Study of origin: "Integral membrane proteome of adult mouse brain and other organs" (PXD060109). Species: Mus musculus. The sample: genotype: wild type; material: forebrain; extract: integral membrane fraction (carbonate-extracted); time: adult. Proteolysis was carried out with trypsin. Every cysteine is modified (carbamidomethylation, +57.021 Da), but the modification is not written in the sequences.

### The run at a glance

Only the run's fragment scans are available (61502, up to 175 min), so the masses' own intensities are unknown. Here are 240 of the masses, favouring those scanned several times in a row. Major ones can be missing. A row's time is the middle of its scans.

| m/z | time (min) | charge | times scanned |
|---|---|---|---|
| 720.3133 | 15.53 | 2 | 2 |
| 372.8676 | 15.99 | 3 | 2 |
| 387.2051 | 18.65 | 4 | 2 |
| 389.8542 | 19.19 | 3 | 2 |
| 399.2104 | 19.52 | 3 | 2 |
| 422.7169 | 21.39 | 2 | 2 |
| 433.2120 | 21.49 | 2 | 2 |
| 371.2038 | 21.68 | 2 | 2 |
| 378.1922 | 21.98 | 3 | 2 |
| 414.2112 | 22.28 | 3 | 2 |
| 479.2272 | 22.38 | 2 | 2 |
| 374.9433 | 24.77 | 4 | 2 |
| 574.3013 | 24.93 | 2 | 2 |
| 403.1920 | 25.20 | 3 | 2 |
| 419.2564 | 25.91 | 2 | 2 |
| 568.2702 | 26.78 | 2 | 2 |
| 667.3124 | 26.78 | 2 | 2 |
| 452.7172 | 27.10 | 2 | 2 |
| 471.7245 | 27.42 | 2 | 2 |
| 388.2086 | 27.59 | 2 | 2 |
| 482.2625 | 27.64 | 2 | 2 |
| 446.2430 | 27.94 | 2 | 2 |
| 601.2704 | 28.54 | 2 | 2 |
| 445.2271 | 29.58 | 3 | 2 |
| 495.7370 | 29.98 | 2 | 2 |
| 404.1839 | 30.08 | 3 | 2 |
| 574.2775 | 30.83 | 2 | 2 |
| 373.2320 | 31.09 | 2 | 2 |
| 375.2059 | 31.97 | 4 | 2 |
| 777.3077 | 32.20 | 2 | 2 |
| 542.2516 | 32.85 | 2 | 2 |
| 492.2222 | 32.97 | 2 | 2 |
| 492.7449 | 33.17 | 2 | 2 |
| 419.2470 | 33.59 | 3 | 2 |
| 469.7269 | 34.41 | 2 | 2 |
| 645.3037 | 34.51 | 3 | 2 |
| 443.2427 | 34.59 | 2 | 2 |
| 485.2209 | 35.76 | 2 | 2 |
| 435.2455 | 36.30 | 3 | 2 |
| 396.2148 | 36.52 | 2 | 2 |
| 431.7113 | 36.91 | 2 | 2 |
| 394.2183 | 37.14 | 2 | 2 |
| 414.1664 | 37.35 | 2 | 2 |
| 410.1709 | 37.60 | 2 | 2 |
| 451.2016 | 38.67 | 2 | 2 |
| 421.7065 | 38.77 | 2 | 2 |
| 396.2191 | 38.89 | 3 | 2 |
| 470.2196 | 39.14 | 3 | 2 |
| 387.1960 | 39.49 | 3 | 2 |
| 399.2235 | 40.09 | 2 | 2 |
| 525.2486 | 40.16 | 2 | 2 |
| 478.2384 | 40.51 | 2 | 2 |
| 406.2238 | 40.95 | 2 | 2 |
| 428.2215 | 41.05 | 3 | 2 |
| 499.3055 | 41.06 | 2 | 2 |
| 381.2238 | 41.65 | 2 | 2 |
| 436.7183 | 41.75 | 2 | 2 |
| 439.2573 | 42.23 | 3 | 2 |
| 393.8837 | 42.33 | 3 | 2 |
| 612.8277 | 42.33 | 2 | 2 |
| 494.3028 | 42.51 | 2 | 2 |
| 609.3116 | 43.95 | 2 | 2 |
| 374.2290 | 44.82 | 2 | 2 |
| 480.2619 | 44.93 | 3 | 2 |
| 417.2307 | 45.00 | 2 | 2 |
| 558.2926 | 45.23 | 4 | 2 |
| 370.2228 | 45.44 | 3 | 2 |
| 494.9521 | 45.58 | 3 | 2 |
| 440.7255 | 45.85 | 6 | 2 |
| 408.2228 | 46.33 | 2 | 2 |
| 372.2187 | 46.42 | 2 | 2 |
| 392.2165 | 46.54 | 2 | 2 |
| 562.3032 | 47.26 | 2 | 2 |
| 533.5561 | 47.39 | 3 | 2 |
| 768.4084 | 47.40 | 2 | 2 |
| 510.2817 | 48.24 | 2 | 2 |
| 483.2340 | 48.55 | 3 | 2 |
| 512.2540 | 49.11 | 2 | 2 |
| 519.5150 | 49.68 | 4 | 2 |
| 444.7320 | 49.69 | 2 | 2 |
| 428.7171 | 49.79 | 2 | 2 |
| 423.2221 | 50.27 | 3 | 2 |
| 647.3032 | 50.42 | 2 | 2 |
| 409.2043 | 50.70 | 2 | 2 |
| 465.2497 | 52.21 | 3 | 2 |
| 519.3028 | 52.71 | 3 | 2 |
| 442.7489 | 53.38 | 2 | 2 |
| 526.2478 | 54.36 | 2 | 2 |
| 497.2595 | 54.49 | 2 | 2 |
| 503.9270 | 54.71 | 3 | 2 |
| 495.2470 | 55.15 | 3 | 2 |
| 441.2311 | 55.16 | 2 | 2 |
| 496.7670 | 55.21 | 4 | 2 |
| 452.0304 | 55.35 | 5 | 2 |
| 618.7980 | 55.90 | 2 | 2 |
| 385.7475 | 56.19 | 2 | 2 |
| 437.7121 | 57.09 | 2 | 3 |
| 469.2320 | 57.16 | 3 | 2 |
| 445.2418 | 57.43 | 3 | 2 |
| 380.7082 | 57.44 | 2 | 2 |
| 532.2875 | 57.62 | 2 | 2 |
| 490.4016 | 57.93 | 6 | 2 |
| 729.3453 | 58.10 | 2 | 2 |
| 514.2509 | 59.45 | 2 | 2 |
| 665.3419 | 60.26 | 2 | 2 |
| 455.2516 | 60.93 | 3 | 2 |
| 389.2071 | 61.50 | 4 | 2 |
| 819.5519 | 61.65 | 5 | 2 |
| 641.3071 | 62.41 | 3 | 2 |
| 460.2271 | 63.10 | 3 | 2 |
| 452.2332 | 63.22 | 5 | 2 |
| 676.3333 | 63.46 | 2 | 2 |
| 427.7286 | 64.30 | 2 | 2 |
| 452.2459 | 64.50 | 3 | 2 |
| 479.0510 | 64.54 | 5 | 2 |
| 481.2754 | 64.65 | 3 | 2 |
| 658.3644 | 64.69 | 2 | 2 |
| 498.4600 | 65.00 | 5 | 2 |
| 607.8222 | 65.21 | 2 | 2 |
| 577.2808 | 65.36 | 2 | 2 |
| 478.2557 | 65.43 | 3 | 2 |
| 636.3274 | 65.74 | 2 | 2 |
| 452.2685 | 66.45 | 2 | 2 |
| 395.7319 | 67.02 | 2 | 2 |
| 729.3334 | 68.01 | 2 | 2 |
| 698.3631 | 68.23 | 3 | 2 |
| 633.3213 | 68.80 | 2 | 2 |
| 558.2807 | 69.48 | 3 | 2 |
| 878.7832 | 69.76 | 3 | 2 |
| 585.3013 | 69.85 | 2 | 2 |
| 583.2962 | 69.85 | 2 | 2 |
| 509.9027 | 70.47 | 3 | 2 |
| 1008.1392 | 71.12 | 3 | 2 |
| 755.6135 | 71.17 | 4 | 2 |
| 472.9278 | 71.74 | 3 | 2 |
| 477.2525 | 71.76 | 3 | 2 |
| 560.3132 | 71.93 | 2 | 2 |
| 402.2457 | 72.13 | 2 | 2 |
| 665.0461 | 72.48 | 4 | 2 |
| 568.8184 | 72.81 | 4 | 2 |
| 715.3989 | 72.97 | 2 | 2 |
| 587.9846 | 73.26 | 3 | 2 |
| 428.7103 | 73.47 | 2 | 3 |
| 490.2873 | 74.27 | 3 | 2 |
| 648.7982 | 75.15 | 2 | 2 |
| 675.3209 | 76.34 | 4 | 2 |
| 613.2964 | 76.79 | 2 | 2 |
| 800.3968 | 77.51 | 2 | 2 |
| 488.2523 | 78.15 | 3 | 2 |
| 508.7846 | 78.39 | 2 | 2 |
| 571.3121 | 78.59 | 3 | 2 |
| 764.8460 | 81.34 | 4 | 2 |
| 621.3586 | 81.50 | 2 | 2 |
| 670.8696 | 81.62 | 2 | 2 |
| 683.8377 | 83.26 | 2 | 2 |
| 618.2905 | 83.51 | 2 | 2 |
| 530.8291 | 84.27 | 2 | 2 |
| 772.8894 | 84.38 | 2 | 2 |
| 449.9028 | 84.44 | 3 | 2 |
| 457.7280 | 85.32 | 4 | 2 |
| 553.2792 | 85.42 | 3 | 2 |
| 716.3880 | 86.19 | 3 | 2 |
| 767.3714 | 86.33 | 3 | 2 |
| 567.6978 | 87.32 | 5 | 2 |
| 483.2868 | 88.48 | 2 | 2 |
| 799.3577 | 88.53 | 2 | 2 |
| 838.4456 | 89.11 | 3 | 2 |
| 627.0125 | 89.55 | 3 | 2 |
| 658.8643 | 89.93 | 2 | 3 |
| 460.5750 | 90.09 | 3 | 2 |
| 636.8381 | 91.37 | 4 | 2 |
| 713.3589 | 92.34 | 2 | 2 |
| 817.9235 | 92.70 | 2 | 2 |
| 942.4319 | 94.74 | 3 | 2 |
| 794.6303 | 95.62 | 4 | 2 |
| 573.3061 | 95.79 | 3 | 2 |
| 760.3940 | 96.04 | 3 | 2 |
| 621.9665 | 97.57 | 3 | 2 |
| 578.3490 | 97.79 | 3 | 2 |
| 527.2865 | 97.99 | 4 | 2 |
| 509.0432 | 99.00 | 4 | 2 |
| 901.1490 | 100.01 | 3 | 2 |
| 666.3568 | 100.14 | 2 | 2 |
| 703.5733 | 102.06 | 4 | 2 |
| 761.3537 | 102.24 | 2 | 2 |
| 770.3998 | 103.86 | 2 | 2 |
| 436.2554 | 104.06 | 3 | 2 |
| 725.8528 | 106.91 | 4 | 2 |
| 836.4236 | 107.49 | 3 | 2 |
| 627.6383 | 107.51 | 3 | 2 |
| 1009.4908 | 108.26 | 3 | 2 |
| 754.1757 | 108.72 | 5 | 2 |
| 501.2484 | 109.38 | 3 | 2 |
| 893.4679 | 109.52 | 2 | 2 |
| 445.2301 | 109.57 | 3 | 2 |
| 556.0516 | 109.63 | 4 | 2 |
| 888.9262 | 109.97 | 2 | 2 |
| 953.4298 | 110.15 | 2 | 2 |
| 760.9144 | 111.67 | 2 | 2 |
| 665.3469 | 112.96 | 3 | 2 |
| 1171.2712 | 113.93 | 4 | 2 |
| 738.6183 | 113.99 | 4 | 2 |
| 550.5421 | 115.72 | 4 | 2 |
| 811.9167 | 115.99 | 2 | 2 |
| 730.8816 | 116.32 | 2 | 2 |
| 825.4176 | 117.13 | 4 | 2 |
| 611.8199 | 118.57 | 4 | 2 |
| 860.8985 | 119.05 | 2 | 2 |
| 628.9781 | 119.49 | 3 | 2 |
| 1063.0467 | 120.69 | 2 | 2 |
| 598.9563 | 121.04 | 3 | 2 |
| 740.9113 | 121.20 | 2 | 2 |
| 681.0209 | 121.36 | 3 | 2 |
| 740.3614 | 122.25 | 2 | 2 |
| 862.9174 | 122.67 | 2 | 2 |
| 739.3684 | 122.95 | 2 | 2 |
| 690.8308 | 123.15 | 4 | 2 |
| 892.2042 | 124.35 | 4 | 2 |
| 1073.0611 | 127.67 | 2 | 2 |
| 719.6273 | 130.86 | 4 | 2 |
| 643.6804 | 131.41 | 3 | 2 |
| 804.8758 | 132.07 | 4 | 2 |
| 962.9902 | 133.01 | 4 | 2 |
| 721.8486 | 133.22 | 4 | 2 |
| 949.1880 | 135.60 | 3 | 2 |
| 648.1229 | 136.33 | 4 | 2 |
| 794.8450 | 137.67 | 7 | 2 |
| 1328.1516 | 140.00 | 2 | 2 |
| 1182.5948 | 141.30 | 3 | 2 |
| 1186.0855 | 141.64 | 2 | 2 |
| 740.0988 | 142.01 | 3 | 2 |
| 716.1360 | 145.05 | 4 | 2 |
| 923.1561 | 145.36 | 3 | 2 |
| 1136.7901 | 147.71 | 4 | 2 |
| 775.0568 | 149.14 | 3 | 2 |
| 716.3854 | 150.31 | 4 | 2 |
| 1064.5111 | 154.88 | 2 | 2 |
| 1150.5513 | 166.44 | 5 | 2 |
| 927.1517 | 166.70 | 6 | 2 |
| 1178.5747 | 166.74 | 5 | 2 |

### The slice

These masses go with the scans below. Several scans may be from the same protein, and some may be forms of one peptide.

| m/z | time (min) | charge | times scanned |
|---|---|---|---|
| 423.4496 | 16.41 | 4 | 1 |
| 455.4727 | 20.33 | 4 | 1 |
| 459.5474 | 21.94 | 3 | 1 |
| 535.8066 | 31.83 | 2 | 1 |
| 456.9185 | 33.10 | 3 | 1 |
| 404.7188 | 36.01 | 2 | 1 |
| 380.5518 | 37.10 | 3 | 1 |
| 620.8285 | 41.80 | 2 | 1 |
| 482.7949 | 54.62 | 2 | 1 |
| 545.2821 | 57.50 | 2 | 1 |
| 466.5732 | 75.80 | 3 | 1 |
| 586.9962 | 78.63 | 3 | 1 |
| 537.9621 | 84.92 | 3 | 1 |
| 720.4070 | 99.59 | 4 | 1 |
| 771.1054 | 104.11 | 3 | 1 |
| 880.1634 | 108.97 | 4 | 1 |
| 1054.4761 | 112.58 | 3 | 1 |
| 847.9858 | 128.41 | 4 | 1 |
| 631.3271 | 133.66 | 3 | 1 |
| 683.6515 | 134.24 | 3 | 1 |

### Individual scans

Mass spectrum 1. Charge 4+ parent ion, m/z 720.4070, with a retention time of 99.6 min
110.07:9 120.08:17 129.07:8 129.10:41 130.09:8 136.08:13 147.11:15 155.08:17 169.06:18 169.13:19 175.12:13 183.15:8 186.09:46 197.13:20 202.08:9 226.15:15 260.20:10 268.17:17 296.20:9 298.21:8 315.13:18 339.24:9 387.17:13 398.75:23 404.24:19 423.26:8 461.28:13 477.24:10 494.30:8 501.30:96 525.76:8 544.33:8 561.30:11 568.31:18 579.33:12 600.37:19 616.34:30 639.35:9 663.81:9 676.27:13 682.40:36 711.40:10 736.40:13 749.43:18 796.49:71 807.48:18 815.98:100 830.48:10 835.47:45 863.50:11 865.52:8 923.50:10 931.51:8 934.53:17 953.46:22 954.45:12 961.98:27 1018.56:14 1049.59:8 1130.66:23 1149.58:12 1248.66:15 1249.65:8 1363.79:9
Sequences that fit: {"GQEPLKDQGPVVPGLPKDQVPVVPGSLK": 0.90}
Source protein: Microtubule-associated protein 6 (Map6, Q7TSJ2)
Peak assignments:
815.98: y16++
501.30: y5+
796.49: y8+
186.09: b2+
129.10: y1-H2O+
682.40: y13++
398.75: y8++
953.46: b9+
197.13: int(PV)
169.13: int(PV-CO)
600.37: y6+
568.31: int(PKDQV)
169.06: b2-NH3+
315.13: b3+
155.08: int(GP)
268.17: int(PGL)
226.15: int(PK)
147.11: y1+
1248.66: b12+
1149.58: b11+
477.24: b9++
260.20: y2+
639.35: int(PLKDQG)
296.20: int(PVV)
1363.79: y13+
339.24: int(PLK)
130.09: y1-NH3+
544.33: y16+++
865.52: y17++
525.76: b10++

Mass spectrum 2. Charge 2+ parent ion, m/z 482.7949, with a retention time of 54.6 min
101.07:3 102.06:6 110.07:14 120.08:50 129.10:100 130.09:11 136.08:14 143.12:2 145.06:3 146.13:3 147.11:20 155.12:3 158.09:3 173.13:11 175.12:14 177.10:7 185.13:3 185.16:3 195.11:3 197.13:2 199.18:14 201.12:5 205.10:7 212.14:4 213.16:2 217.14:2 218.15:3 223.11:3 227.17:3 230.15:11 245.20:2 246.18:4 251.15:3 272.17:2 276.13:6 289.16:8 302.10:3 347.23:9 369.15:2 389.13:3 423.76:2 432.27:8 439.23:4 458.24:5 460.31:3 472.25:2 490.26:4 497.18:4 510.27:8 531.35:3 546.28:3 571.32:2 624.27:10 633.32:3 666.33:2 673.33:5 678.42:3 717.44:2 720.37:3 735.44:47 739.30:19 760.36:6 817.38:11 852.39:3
Sequences that fit: {"TKGFAITVK": 0.99}
Source protein: 1-acyl-sn-glycerol-3-phosphate acyltransferase delta (Agpat4, Q8K4X7)
Peak assignments:
129.10: y1-H2O+
120.08: immonium F
735.44: y7+
147.11: y1+
130.09: y1-NH3+
230.15: b2+
347.23: y3+
432.27: y8++
276.13: int(GFA)
246.18: y2+
212.14: b2-H2O+
531.35: y5+
460.31: y4+
678.42: y6+
423.76: y8-NH3++
717.44: y7-H2O+
Looks chimeric with: FGSYAYTR (2+), giving y1+ 175.12, b2+ 205.10, y3+ 439.23, y4+ 510.27, y5+ 673.33, y6+ 760.36

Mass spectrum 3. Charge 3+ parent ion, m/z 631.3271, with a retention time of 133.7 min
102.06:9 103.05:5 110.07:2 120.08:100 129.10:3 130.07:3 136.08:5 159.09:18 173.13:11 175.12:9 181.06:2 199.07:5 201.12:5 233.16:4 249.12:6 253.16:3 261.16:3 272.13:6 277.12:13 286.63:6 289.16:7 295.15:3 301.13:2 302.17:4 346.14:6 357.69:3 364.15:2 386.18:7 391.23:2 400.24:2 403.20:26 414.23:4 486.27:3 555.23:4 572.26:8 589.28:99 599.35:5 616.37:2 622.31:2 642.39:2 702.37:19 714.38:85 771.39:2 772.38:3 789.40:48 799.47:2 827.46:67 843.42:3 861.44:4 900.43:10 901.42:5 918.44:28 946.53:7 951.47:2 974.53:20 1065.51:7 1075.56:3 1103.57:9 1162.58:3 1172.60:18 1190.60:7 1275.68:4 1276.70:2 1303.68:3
Sequences that fit: {"LRESLDLFESIWNNR": 0.99}
Source protein: Guanine nucleotide-binding protein G(olf) subunit alpha (Gnal, Q8CGK7)
Peak assignments:
120.08: immonium F
589.28: y4+
714.38: b6+
827.46: b7+
789.40: y6+
918.44: y7+
403.20: y3+
974.53: b8+
702.37: y5+
1172.60: b10-H2O+
159.09: immonium W
277.12: int(FE)
173.13: int(SL-CO)
900.43: y7-H2O+
102.06: immonium E
1103.57: b9+
175.12: y1+
572.26: y4-NH3+
289.16: y2+
1065.51: y8+
946.53: a8+
1190.60: b10+
386.18: y3-NH3+
346.14: int(FES-H2O)
272.13: y2-NH3+
286.63: y4-NH3++
249.12: int(FE-CO)
201.12: int(SL)
599.35: b5+
901.42: y7-NH3+
233.16: int(LF-CO)
414.23: b7++
772.38: y6-NH3+
357.69: b6++
253.16: b2-NH3+
295.15: y4++
261.16: int(LF)
486.27: b4+
364.15: int(FES)
771.39: y6-H2O+
301.13: int(WN)
799.47: a7+

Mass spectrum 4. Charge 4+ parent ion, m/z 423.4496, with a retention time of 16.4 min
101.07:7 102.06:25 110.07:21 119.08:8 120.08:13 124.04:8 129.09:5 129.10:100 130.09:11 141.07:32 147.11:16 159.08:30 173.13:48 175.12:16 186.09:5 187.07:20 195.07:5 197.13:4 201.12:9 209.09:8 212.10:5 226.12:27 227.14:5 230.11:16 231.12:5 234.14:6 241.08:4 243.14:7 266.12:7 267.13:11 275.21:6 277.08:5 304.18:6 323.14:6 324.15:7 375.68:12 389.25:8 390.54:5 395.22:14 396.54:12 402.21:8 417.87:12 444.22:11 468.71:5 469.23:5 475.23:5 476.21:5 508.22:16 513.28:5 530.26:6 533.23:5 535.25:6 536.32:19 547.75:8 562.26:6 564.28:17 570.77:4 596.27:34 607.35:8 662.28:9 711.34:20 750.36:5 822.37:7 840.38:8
Sequences that fit: {"GEANKPSAADNKAM[+15.9949]DR": 0.90}
Source protein: Microtubule-associated protein 6 (Map6, Q7TSJ2)
Peak assignments:
596.27: y11++
159.08: a2+
102.06: immonium E
187.07: b2+
564.28: y11-CH4SO++
508.22: y4+
175.12: y1+
230.11: a3+
375.68: y6++
444.22: y4-CH4SO+
547.75: y10++
468.71: y8++
750.36: y6+

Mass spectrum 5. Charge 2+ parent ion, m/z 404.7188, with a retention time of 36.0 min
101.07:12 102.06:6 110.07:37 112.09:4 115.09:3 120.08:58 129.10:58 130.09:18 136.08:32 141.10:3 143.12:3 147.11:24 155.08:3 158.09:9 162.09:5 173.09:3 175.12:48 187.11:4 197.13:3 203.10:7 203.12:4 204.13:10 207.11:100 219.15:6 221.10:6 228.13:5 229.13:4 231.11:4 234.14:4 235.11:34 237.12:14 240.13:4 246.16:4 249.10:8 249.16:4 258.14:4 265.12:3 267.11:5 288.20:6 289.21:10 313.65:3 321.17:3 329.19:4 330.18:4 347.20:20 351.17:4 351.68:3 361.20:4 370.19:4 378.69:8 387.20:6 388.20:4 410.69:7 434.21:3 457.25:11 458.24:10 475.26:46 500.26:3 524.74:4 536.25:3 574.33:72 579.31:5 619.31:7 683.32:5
Sequences that fit: {"SFVQTAR": 0.99}
Source protein: Solute carrier family 25 member 33 (Slc25a33, Q3TZX3)
Peak assignments:
207.11: a2+
574.33: y5+
120.08: immonium F
175.12: y1+
475.26: y4+
235.11: b2+
347.20: y3+
101.07: immonium Q
457.25: y4-H2O+
458.24: y4-NH3+
158.09: y1-NH3+
228.13: int(VQ)
246.16: y2+
229.13: y2-NH3+
112.09: immonium R-NH3
330.18: y3-NH3+
155.08: int(TA-H2O)
173.09: int(TA)

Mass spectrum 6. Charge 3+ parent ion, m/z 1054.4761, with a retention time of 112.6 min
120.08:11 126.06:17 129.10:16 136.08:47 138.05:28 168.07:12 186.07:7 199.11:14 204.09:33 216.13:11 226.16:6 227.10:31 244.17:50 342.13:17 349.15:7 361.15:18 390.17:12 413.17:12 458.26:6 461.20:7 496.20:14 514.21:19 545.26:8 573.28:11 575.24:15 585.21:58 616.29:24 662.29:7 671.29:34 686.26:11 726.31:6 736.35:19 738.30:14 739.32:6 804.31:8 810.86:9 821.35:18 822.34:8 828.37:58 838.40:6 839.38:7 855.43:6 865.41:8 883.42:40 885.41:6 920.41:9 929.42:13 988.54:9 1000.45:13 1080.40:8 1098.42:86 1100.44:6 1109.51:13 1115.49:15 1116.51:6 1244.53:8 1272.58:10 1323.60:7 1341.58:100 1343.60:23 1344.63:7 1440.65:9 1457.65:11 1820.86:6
Sequences that fit: {"SKIEDYFPEYANYTVPEDATPDAGEDPK": 0.99}
Source protein: Guanine nucleotide-binding protein G(olf) subunit alpha (Gnal, Q8CGK7)
Peak assignments:
1341.58: y13+
585.21: int(PDAGED)
828.37: y8+
244.17: y2+
136.08: immonium Y
883.42: b7+
671.29: y13++
227.10: int(PE)
616.29: y6+
1343.60: b11+
736.35: b6+
514.21: int(PEDAT)
342.13: int(PED)
129.10: y1-H2O+
1115.49: y11+
575.24: int(PEYAN)
199.11: b2-NH3+
738.30: int(PEYANY)
929.42: y9+
1000.45: y10+
1109.51: b9+
390.17: int(PEY)
413.17: int(PEDA)
120.08: immonium F
573.28: b5+
216.13: b2+
1457.65: b12+
1272.58: b10+
1440.65: y14+
810.86: b13++
865.41: b7-H2O+
545.26: y5+
1244.53: y12+
662.29: y13-H2O++
349.15: int(YAN)
461.20: int(PEYA)
458.26: b4+
226.16: y2-H2O+

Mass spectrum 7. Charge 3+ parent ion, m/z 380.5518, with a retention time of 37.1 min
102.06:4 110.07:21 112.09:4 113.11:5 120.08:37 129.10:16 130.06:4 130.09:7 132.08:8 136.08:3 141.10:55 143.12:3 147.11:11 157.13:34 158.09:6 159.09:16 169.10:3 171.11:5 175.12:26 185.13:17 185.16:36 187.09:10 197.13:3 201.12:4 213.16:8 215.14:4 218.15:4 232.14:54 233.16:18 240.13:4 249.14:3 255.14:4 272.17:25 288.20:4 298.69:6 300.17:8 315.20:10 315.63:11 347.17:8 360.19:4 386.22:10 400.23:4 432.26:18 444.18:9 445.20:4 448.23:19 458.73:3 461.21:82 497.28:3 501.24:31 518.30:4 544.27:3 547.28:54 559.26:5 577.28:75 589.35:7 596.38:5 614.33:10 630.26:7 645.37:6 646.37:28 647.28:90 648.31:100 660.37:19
Sequences that fit: {"NKDSVPLAPAK": 0.90}
Source protein: Microtubule-associated protein 6 (Map6, Q7TSJ2)
Peak assignments:
129.10: y1-H2O+
147.11: y1+
315.20: y3+
130.09: y1-NH3+
298.69: y6++
596.38: y6+
201.12: y2-NH3+
445.20: b4+
218.15: y2+
497.28: b10++
544.27: b5+

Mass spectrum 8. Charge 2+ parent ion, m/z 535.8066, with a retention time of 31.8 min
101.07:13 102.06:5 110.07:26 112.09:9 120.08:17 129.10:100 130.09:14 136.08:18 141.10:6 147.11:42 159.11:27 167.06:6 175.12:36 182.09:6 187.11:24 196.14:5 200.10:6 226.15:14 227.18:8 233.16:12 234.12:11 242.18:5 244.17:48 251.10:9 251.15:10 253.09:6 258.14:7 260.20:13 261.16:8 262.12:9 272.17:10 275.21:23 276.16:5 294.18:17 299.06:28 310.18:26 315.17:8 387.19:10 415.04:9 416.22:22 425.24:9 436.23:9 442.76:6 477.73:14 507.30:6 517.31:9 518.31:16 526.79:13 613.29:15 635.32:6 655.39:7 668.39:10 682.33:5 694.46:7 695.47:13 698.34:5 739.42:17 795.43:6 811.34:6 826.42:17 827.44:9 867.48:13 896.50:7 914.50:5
Sequences that fit: none found

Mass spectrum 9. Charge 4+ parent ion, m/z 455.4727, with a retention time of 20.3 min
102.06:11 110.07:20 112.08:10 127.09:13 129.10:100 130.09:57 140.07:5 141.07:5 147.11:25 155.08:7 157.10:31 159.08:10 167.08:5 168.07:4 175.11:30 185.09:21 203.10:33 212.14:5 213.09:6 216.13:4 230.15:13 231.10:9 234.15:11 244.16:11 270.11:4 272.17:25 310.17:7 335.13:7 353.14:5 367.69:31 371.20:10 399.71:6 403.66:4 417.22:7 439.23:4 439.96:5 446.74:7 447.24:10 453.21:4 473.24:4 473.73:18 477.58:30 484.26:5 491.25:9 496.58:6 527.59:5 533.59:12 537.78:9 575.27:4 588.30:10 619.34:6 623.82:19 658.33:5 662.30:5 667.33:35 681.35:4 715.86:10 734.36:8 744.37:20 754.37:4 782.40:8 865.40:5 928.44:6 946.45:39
Sequences that fit: {"TTEGPSATKPDDKEQSK": 0.99}
Source protein: Microtubule-associated protein 6 (Map6, Q7TSJ2)
Peak assignments:
129.10: y1-H2O+
130.09: y1-NH3+
946.45: y8+
667.33: y12++
203.10: b2+
367.69: y6++
477.58: y13+++
175.11: a2+
147.11: y1+
185.09: b2-H2O+
744.37: y14++
623.82: y11++
473.73: y8++
230.15: int(TK)
127.09: int(GP-CO)
102.06: immonium E
234.15: y2+
588.30: y10++
715.86: y13++
159.08: int(SA)
231.10: int(TE)
491.25: y4+
537.78: y9++
734.36: y6+
155.08: int(GP)
310.17: y5++
496.58: y14+++
928.44: y8-H2O+
213.09: int(PD)
619.34: y5+
141.07: int(SA-H2O)
658.33: y12-H2O++
212.14: int(TK-H2O)
216.13: y2-H2O+
473.24: y4-H2O+

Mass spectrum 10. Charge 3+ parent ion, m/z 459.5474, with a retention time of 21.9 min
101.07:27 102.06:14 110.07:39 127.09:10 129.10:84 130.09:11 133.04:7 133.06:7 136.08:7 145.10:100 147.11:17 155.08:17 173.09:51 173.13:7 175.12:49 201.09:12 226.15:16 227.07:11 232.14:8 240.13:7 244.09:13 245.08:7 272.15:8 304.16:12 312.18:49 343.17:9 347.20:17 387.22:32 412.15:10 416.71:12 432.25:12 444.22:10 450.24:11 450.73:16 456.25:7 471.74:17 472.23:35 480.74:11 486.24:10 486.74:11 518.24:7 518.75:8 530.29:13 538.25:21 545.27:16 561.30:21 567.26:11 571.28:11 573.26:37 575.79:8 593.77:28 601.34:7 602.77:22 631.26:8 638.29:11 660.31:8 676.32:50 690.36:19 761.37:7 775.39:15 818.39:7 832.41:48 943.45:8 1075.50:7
Sequences that fit: {"TAEDQGVDEKER": 0.99}
Source protein: Guanine nucleotide-binding protein G(olf) subunit alpha (Gnal, Q8CGK7)
Peak assignments:
145.10: a2+
173.09: b2+
676.32: y5+
175.12: y1+
832.41: y7+
472.23: y8-NH3++
593.77: y10-H2O++
101.07: immonium Q
602.77: y10++
538.25: y9++
561.30: y4+
471.74: y8-H2O++
155.08: b2-H2O+
775.39: y6+
102.06: immonium E
244.09: int(DQ)
416.71: y7++
304.16: y2+
201.09: int(AE)
432.25: y3+
227.07: int(ED-H2O)
480.74: y8++
638.29: y11++
943.45: y8-NH3+
272.15: y4-H2O++
1075.50: y9+
245.08: int(ED)

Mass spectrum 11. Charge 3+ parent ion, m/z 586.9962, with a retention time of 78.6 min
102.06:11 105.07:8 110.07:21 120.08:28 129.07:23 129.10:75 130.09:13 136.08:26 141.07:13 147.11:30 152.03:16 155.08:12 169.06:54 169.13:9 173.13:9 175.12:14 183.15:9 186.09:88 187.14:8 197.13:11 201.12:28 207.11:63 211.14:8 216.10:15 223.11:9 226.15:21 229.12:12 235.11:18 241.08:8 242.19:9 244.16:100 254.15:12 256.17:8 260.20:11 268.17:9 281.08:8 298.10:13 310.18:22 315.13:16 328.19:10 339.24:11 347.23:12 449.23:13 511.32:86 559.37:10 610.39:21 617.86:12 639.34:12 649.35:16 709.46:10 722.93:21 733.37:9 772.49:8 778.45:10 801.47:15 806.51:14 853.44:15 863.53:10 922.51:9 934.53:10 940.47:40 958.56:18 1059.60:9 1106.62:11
Against scan 1, the neutral mass is about 1119.63 Da lighter. The peaks in common include scan 1's b2+, b3+ and y1+. Moved by the same mass, divided by the ion's charge: that scan's y16++ to 256.17 (y5++ here).
Sequences that fit: {"GQEPLKDQGPVVPGLPK": 0.99}
Source protein: Microtubule-associated protein 6 (Map6, Q7TSJ2)
Peak assignments:
244.16: y2+
186.09: b2+
511.32: y5+
129.10: y1-H2O+
169.06: b2-NH3+
147.11: y1+
226.15: y2-H2O+
610.39: y6+
722.93: y14++
315.13: b3+
806.51: y8+
130.09: y1-NH3+
298.10: b3-NH3+
155.08: int(GP)
639.34: int(PLKDQG)
617.86: y12++
254.15: int(GPV)
339.24: y3-H2O+
102.06: immonium E
197.13: int(PV)
1106.62: y11+
778.45: y15-H2O++
709.46: y7+
863.53: y9+
183.15: int(PL-CO)
169.13: int(PV-CO)
268.17: int(PGL)
242.19: int(LK)
211.14: int(PL)
256.17: y5++
Looks chimeric with: SFSGFSISQSK (2+), giving b2+ 235.11, y4+ 449.23, y6+ 649.35, y8+ 853.44, y9+ 940.47

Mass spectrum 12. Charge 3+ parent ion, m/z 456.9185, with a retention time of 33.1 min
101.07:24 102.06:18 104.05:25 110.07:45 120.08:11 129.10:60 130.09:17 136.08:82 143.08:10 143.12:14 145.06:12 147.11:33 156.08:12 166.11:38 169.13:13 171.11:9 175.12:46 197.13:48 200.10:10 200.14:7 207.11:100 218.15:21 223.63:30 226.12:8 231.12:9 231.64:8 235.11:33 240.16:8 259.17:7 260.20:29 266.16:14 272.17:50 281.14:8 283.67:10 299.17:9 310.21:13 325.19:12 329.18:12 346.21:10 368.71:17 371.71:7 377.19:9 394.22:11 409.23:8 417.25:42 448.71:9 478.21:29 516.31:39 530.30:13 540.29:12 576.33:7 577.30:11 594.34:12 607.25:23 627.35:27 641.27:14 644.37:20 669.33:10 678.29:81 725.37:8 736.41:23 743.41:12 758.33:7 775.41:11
Sequences that fit: {"KHQISMQVAQAK": 0.99}
Source protein: 1-acyl-sn-glycerol-3-phosphate acyltransferase delta (Agpat4, Q8K4X7)
Peak assignments:
129.10: y1-H2O+
110.07: immonium H
417.25: y4+
516.31: y5+
147.11: y1+
627.35: y6-NH3+
104.05: immonium M
101.07: immonium Q
218.15: y2+
644.37: y6+
130.09: y1-NH3+
266.16: b2+
329.18: y3-NH3+
594.34: b5+
775.41: y7+
577.30: b5-NH3+
394.22: b3+
346.21: y3+
299.17: int(QVA)
377.19: b3-NH3+
725.37: b6+
200.14: y2-H2O+
576.33: b5-H2O+

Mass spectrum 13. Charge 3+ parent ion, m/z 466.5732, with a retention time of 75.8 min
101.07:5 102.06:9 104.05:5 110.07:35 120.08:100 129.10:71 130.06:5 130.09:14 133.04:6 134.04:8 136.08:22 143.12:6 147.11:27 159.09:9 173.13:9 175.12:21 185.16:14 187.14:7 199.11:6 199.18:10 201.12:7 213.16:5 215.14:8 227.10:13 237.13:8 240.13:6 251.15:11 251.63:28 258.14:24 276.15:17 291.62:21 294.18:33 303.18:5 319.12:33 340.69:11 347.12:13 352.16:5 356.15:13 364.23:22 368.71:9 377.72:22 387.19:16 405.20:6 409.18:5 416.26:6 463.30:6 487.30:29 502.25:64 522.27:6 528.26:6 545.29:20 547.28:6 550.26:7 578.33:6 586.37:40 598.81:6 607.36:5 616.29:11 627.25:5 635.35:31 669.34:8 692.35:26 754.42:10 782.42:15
Sequences that fit: {"ILHVN[+0.9840]GFNPEEK": 0.98}
Source protein: Guanine nucleotide-binding protein G(olf) subunit alpha (Gnal, Q8CGK7)
Peak assignments:
120.08: immonium F
129.10: y1-H2O+
502.25: y4+
110.07: immonium H
635.35: b6+
251.63: y4++
147.11: y1+
258.14: y2-H2O+
364.23: b3+
276.15: y2+
387.19: y3-H2O+
782.42: b7+
130.09: y1-NH3+
356.15: int(PEE)
227.10: int(PE)
616.29: y5+
251.15: int(LH)
199.18: a2+
754.42: a7+
102.06: immonium E
237.13: int(HV)
463.30: b4+
199.11: int(PE-CO)
405.20: y3+
578.33: b5+
607.36: a6+
352.16: int(HVN[+0.9840])
409.18: int(HVN[+0.9840]G)

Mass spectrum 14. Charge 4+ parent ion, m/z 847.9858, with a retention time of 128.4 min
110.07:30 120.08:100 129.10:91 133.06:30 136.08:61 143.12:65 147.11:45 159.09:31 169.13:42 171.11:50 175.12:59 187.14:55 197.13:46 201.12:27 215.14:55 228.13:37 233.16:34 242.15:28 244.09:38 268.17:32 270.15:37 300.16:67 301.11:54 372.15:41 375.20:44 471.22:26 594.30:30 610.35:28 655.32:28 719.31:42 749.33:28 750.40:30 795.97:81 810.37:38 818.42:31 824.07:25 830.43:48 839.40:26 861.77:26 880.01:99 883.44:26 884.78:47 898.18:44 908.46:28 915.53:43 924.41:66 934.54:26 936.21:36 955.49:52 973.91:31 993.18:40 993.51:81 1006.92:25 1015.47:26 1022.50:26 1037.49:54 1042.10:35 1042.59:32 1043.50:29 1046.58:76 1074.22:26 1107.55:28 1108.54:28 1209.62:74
Sequences that fit: {"DQGAVLLGPVKDLGPVAPAPIKVQDHIASELLK": 0.90}
Source protein: Microtubule-associated protein 6 (Map6, Q7TSJ2)
Peak assignments:
880.01: y16++
129.10: y1-H2O+
795.97: y14++
187.14: y3++
301.11: b3+
147.11: y1+
898.18: y26+++
915.53: y17++
372.15: b4+
244.09: b2+
228.13: int(GAV)
1042.10: y20++
268.17: int(LGP)
110.07: immonium H
610.35: int(PVKDLG)
471.22: b5+

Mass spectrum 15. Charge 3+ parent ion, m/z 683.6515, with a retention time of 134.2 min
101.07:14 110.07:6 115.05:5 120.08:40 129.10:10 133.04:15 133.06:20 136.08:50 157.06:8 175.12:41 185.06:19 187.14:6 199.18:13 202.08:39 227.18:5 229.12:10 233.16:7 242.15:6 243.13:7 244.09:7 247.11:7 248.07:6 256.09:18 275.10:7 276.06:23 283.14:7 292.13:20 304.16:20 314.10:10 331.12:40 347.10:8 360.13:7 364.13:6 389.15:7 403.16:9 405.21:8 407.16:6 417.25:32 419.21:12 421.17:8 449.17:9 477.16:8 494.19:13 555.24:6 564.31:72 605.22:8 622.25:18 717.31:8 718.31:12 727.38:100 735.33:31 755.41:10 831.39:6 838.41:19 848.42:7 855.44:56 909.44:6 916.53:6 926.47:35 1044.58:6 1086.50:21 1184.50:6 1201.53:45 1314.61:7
Sequences that fit: {"SNEYQLIDCAQYFLER": 0.99}
Source protein: Guanine nucleotide-binding protein G(olf) subunit alpha (Gnal, Q8CGK7)
Peak assignments:
727.38: y5+
564.31: y4+
855.44: y6+
136.08: immonium Y
1201.53: y9+
175.12: y1+
331.12: b3+
120.08: immonium F
202.08: b2+
926.47: y7+
417.25: y3+
735.33: b6+
276.06: int(DC)
1086.50: y8+
292.13: int(YQ)
304.16: y2+
185.06: b2-NH3+
838.41: y6-NH3+
622.25: b5+
133.04: immonium C(cam)
101.07: immonium Q
494.19: b4+
199.18: int(LI-CO)
718.31: b6-NH3+
419.21: y6-H2O++
229.12: int(ID)
314.10: b3-NH3+
403.16: int(EYQ-H2O)
347.10: int(DCA)
605.22: b5-NH3+
477.16: b4-NH3+
421.17: int(EYQ)
405.21: int(YQL)
244.09: int(NE)
389.15: int(IDC)
848.42: b7+
1314.61: y10+
360.13: int(CAQ)
243.13: int(LE)
242.15: int(QL)
1184.50: y9-NH3+
407.16: int(NEY)
248.07: int(DC-CO)
831.39: b7-NH3+
909.44: y7-NH3+
227.18: int(LI)

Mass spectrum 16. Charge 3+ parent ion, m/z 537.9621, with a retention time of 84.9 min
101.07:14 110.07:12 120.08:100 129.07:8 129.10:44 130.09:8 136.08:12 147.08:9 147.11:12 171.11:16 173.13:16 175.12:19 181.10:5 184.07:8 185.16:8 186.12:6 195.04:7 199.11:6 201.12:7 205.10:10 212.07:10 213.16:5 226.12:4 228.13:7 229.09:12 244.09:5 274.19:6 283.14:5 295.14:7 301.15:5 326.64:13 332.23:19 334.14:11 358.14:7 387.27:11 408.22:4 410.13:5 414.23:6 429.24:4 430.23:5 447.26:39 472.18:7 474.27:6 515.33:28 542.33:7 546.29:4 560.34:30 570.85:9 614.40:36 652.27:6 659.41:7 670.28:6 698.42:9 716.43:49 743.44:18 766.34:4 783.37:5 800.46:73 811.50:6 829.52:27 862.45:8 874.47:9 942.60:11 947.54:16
Sequences that fit: {"NNENPTLLGVLN[+0.9840]GKK": 0.95}
Source protein: 1-acyl-sn-glycerol-3-phosphate acyltransferase delta (Agpat4, Q8K4X7)
Peak assignments:
716.43: y7+
129.10: y1-H2O+
447.26: y4+
560.34: y5+
829.52: y8+
332.23: y3+
147.11: y1+
229.09: b2+
942.60: y9+
212.07: b2-NH3+
570.85: y11++
130.09: y1-NH3+
358.14: b3+
659.41: y6+
472.18: b4+
652.27: b6-H2O+
670.28: b6+
414.23: int(LN[+0.9840]GK)
301.15: int(N[+0.9840]GK)
430.23: y4-NH3+
766.34: b7-NH3+

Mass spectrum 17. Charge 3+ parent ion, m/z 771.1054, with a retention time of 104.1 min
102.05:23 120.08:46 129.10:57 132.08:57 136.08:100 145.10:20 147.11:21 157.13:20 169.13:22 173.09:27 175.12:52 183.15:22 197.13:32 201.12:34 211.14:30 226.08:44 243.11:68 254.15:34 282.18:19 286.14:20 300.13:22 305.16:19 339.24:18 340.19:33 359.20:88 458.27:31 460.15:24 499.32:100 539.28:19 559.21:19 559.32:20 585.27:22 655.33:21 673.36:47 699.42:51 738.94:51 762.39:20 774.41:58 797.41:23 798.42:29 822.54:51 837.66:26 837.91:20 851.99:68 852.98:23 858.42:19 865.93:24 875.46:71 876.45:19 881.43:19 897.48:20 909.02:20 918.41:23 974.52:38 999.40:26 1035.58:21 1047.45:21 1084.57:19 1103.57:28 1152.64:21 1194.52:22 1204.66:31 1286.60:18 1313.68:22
Sequences that fit: {"NQGPVIPEPVKSQDPIIPALAK": 0.90}
Source protein: Microtubule-associated protein 6 (Map6, Q7TSJ2)
Peak assignments:
499.32: y5+
243.11: b2+
851.99: y16++
129.10: y1-H2O+
822.54: y8+
738.94: y14++
226.08: b2-NH3+
201.12: y2-NH3+
254.15: int(GPV)
340.19: int(IPE)
102.05: immonium E
300.13: b3+
147.11: y1+
282.18: int(IPA)
Looks chimeric with: TAAGYGDFSEPLEVTTNTVPSR (3+), giving b2+ 173.09, y1+ 175.12, y3+ 359.20, y4+ 458.27, y5+ 559.32, y6+ 673.36, y7+ 774.41, y8+ 875.46, y9+ 974.52, b10+ 999.40, y10+ 1103.57

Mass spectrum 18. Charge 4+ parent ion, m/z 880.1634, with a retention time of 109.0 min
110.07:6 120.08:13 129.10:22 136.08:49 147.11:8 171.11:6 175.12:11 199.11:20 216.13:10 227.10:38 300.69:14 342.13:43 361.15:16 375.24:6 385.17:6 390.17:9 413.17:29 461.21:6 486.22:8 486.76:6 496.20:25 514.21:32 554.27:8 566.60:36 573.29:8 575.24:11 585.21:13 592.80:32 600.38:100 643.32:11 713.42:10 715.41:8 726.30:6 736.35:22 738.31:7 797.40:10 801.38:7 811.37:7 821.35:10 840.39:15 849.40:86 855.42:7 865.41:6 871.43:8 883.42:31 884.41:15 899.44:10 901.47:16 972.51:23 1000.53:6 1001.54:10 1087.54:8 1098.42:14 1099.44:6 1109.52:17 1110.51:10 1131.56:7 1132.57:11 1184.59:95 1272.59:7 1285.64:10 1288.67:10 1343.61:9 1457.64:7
Against scan 6, this peptide measures about 356.22 Da heavier. Shared peaks include that scan's b2+, b5+, b6+, b7+, b9+, b10+, b11+ and b12+. Moved by the same mass: that scan's y2+ to 600.38 (y5+ here), y5+ to 901.47 (y8+ here), y6+ to 972.51 (y9+ here), y8+ to 1184.59 (y11+ here), y9+ to 1285.64 (y12+ here).
Sequences that fit: {"SKIEDYFPEYANYTVPEDATPDAGEDPKVTR": 0.99}
Source protein: Guanine nucleotide-binding protein G(olf) subunit alpha (Gnal, Q8CGK7)
Peak assignments:
600.38: y5+
1184.59: y11+
849.40: y16++
136.08: immonium Y
342.13: int(PED)
227.10: int(PE)
566.60: y16+++
514.21: int(PEDAT)
592.80: y11++
883.42: b7+
413.17: int(PEDA)
972.51: y9+
736.35: b6+
199.11: b2-NH3+
1109.52: b9+
901.47: y8+
840.39: y16-H2O++
300.69: y5++
120.08: immonium F
585.21: int(PDAGED)
175.12: y1+
643.32: y12++
575.24: int(PEYAN)
1285.64: y12+
216.13: b2+
1343.61: b11+
390.17: int(PEY)
1087.54: y10+
715.41: y6+
573.29: b5+
855.42: a7+
738.31: int(PEYANY)
1272.59: b10+
1457.64: b12+
375.24: y3+
461.21: int(PEYA)
486.76: y9++
385.17: int(DATP)
865.41: b7-H2O+

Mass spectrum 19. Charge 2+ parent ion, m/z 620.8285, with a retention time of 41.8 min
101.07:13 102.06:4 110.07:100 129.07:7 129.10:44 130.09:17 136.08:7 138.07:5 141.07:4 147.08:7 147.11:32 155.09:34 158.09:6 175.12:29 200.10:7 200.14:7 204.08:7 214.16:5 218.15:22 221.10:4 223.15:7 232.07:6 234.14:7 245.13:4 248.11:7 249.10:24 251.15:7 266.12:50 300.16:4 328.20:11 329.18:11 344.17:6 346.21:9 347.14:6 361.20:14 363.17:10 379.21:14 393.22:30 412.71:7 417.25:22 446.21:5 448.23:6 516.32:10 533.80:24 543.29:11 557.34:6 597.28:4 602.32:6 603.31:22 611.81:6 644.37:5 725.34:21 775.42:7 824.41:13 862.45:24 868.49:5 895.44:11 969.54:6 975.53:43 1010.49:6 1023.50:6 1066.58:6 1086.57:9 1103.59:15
Compared with scan 12, the neutral mass is about 128.09 Da lighter. The peaks in common include scan 12's y1+, y2+, y3+, y4+, y5+, y6+ and y7+. Moved by the same mass: scan 12's b3+ to 266.12 (b2+ here), b6+ to 597.28 (b5+ here).
Sequences that fit: {"HQISMQVAQAK": 0.99}
Source protein: 1-acyl-sn-glycerol-3-phosphate acyltransferase delta (Agpat4, Q8K4X7)
Peak assignments:
110.07: immonium H
266.12: b2+
129.10: y1-H2O+
975.53: y9+
147.11: y1+
249.10: b2-NH3+
862.45: y8+
417.25: y4+
218.15: y2+
725.34: b6+
130.09: y1-NH3+
1103.59: y10+
361.20: b3-H2O+
379.21: b3+
824.41: b7+
101.07: immonium Q
328.20: y3-H2O+
895.44: b8+
329.18: y3-NH3+
543.29: y10-H2O++
363.17: b6++
516.32: y5+
346.21: y3+
1086.57: y10-NH3+
248.11: b2-H2O+
412.71: b7++
775.42: y7+
200.14: y2-H2O+
200.10: int(AQ)
347.14: int(SMQ)
1023.50: b9+
448.23: b8++
446.21: int(SMQV)
644.37: y6+
597.28: b5+

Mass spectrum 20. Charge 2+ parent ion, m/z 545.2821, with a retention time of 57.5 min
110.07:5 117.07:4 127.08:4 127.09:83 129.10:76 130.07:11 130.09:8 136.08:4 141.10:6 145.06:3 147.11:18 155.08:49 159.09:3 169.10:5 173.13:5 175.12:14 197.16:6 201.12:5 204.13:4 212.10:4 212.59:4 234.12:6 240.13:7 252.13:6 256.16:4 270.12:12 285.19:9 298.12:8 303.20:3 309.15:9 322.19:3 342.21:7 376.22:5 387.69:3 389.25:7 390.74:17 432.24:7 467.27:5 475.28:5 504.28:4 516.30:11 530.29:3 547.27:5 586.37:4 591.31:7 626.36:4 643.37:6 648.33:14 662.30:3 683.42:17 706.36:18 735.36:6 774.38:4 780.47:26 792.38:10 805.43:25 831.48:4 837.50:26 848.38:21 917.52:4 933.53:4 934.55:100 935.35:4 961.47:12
Sequences that fit: {"KLWDDEGVK": 0.90}
Source protein: Guanine nucleotide-binding protein G(olf) subunit alpha (Gnal, Q8CGK7)
Peak assignments:
129.10: y1-H2O+
848.38: y7+
147.11: y1+
961.47: y8+
285.19: y3-H2O+
130.09: y1-NH3+
432.24: y4+
547.27: y5+
159.09: immonium W
662.30: y6+
303.20: y3+
Looks chimeric with: GPPGPPGGVVVR (2+), giving b2+ 155.08, y1+ 175.12, b3+ 252.13, b4+ 309.15, y6+ 586.37, y7+ 683.42, y8+ 780.47, y9+ 837.50, y10+ 934.55

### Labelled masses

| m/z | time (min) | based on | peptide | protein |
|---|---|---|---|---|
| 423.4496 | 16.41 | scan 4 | GEANKPSAADNKAM[+15.9949]DR | Map6 |
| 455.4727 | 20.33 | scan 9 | TTEGPSATKPDDKEQSK | Map6 |
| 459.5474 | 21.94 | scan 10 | TAEDQGVDEKER | Gnal |
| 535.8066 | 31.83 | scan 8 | unassigned | - |
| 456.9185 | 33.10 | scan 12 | KHQISMQVAQAK | Agpat4 |
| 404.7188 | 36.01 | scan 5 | SFVQTAR | Slc25a33 |
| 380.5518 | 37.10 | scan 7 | NKDSVPLAPAK | Map6 |
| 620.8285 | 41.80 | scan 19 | HQISMQVAQAK | Agpat4 |
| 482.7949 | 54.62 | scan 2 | TKGFAITVK | Agpat4 |
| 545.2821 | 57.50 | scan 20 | KLWDDEGVK | Gnal |
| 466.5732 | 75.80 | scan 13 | ILHVN[+0.9840]GFNPEEK | Gnal |
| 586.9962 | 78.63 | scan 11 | GQEPLKDQGPVVPGLPK | Map6 |
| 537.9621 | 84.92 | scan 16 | NNENPTLLGVLN[+0.9840]GKK | Agpat4 |
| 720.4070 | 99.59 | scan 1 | GQEPLKDQGPVVPGLPKDQVPVVPGSLK | Map6 |
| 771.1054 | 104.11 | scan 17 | NQGPVIPEPVKSQDPIIPALAK | Map6 |
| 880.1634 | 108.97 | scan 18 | SKIEDYFPEYANYTVPEDATPDAGEDPKVTR | Gnal |
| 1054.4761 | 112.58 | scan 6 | SKIEDYFPEYANYTVPEDATPDAGEDPK | Gnal |
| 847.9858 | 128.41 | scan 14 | DQGAVLLGPVKDLGPVAPAPIKVQDHIASELLK | Map6 |
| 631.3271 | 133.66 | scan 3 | LRESLDLFESIWNNR | Gnal |
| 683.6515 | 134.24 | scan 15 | SNEYQLIDCAQYFLER | Gnal |

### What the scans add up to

- Scans 1, 4, 7, 9, 11, 14 and 17: 7 peptides of Microtubule-associated protein 6 (Map6, Q7TSJ2). These scans cover residues 471-486, 541-557, 602-629, 641-684 and 797-818 of its 906 residues.
- Scans 2, 12, 16 and 19: 4 peptides of 1-acyl-sn-glycerol-3-phosphate acyltransferase delta (Agpat4, Q8K4X7). These scans cover residues 184-195, 208-216 and 234-248 of its 378 residues.
- Scans 3, 6, 10, 13, 15, 18 and 20: 7 peptides of Guanine nucleotide-binding protein G(olf) subunit alpha (Gnal, Q8CGK7). These scans cover residues 10-21, 64-75, 139-147, 153-168, 253-267 and 293-323 of its 381 residues.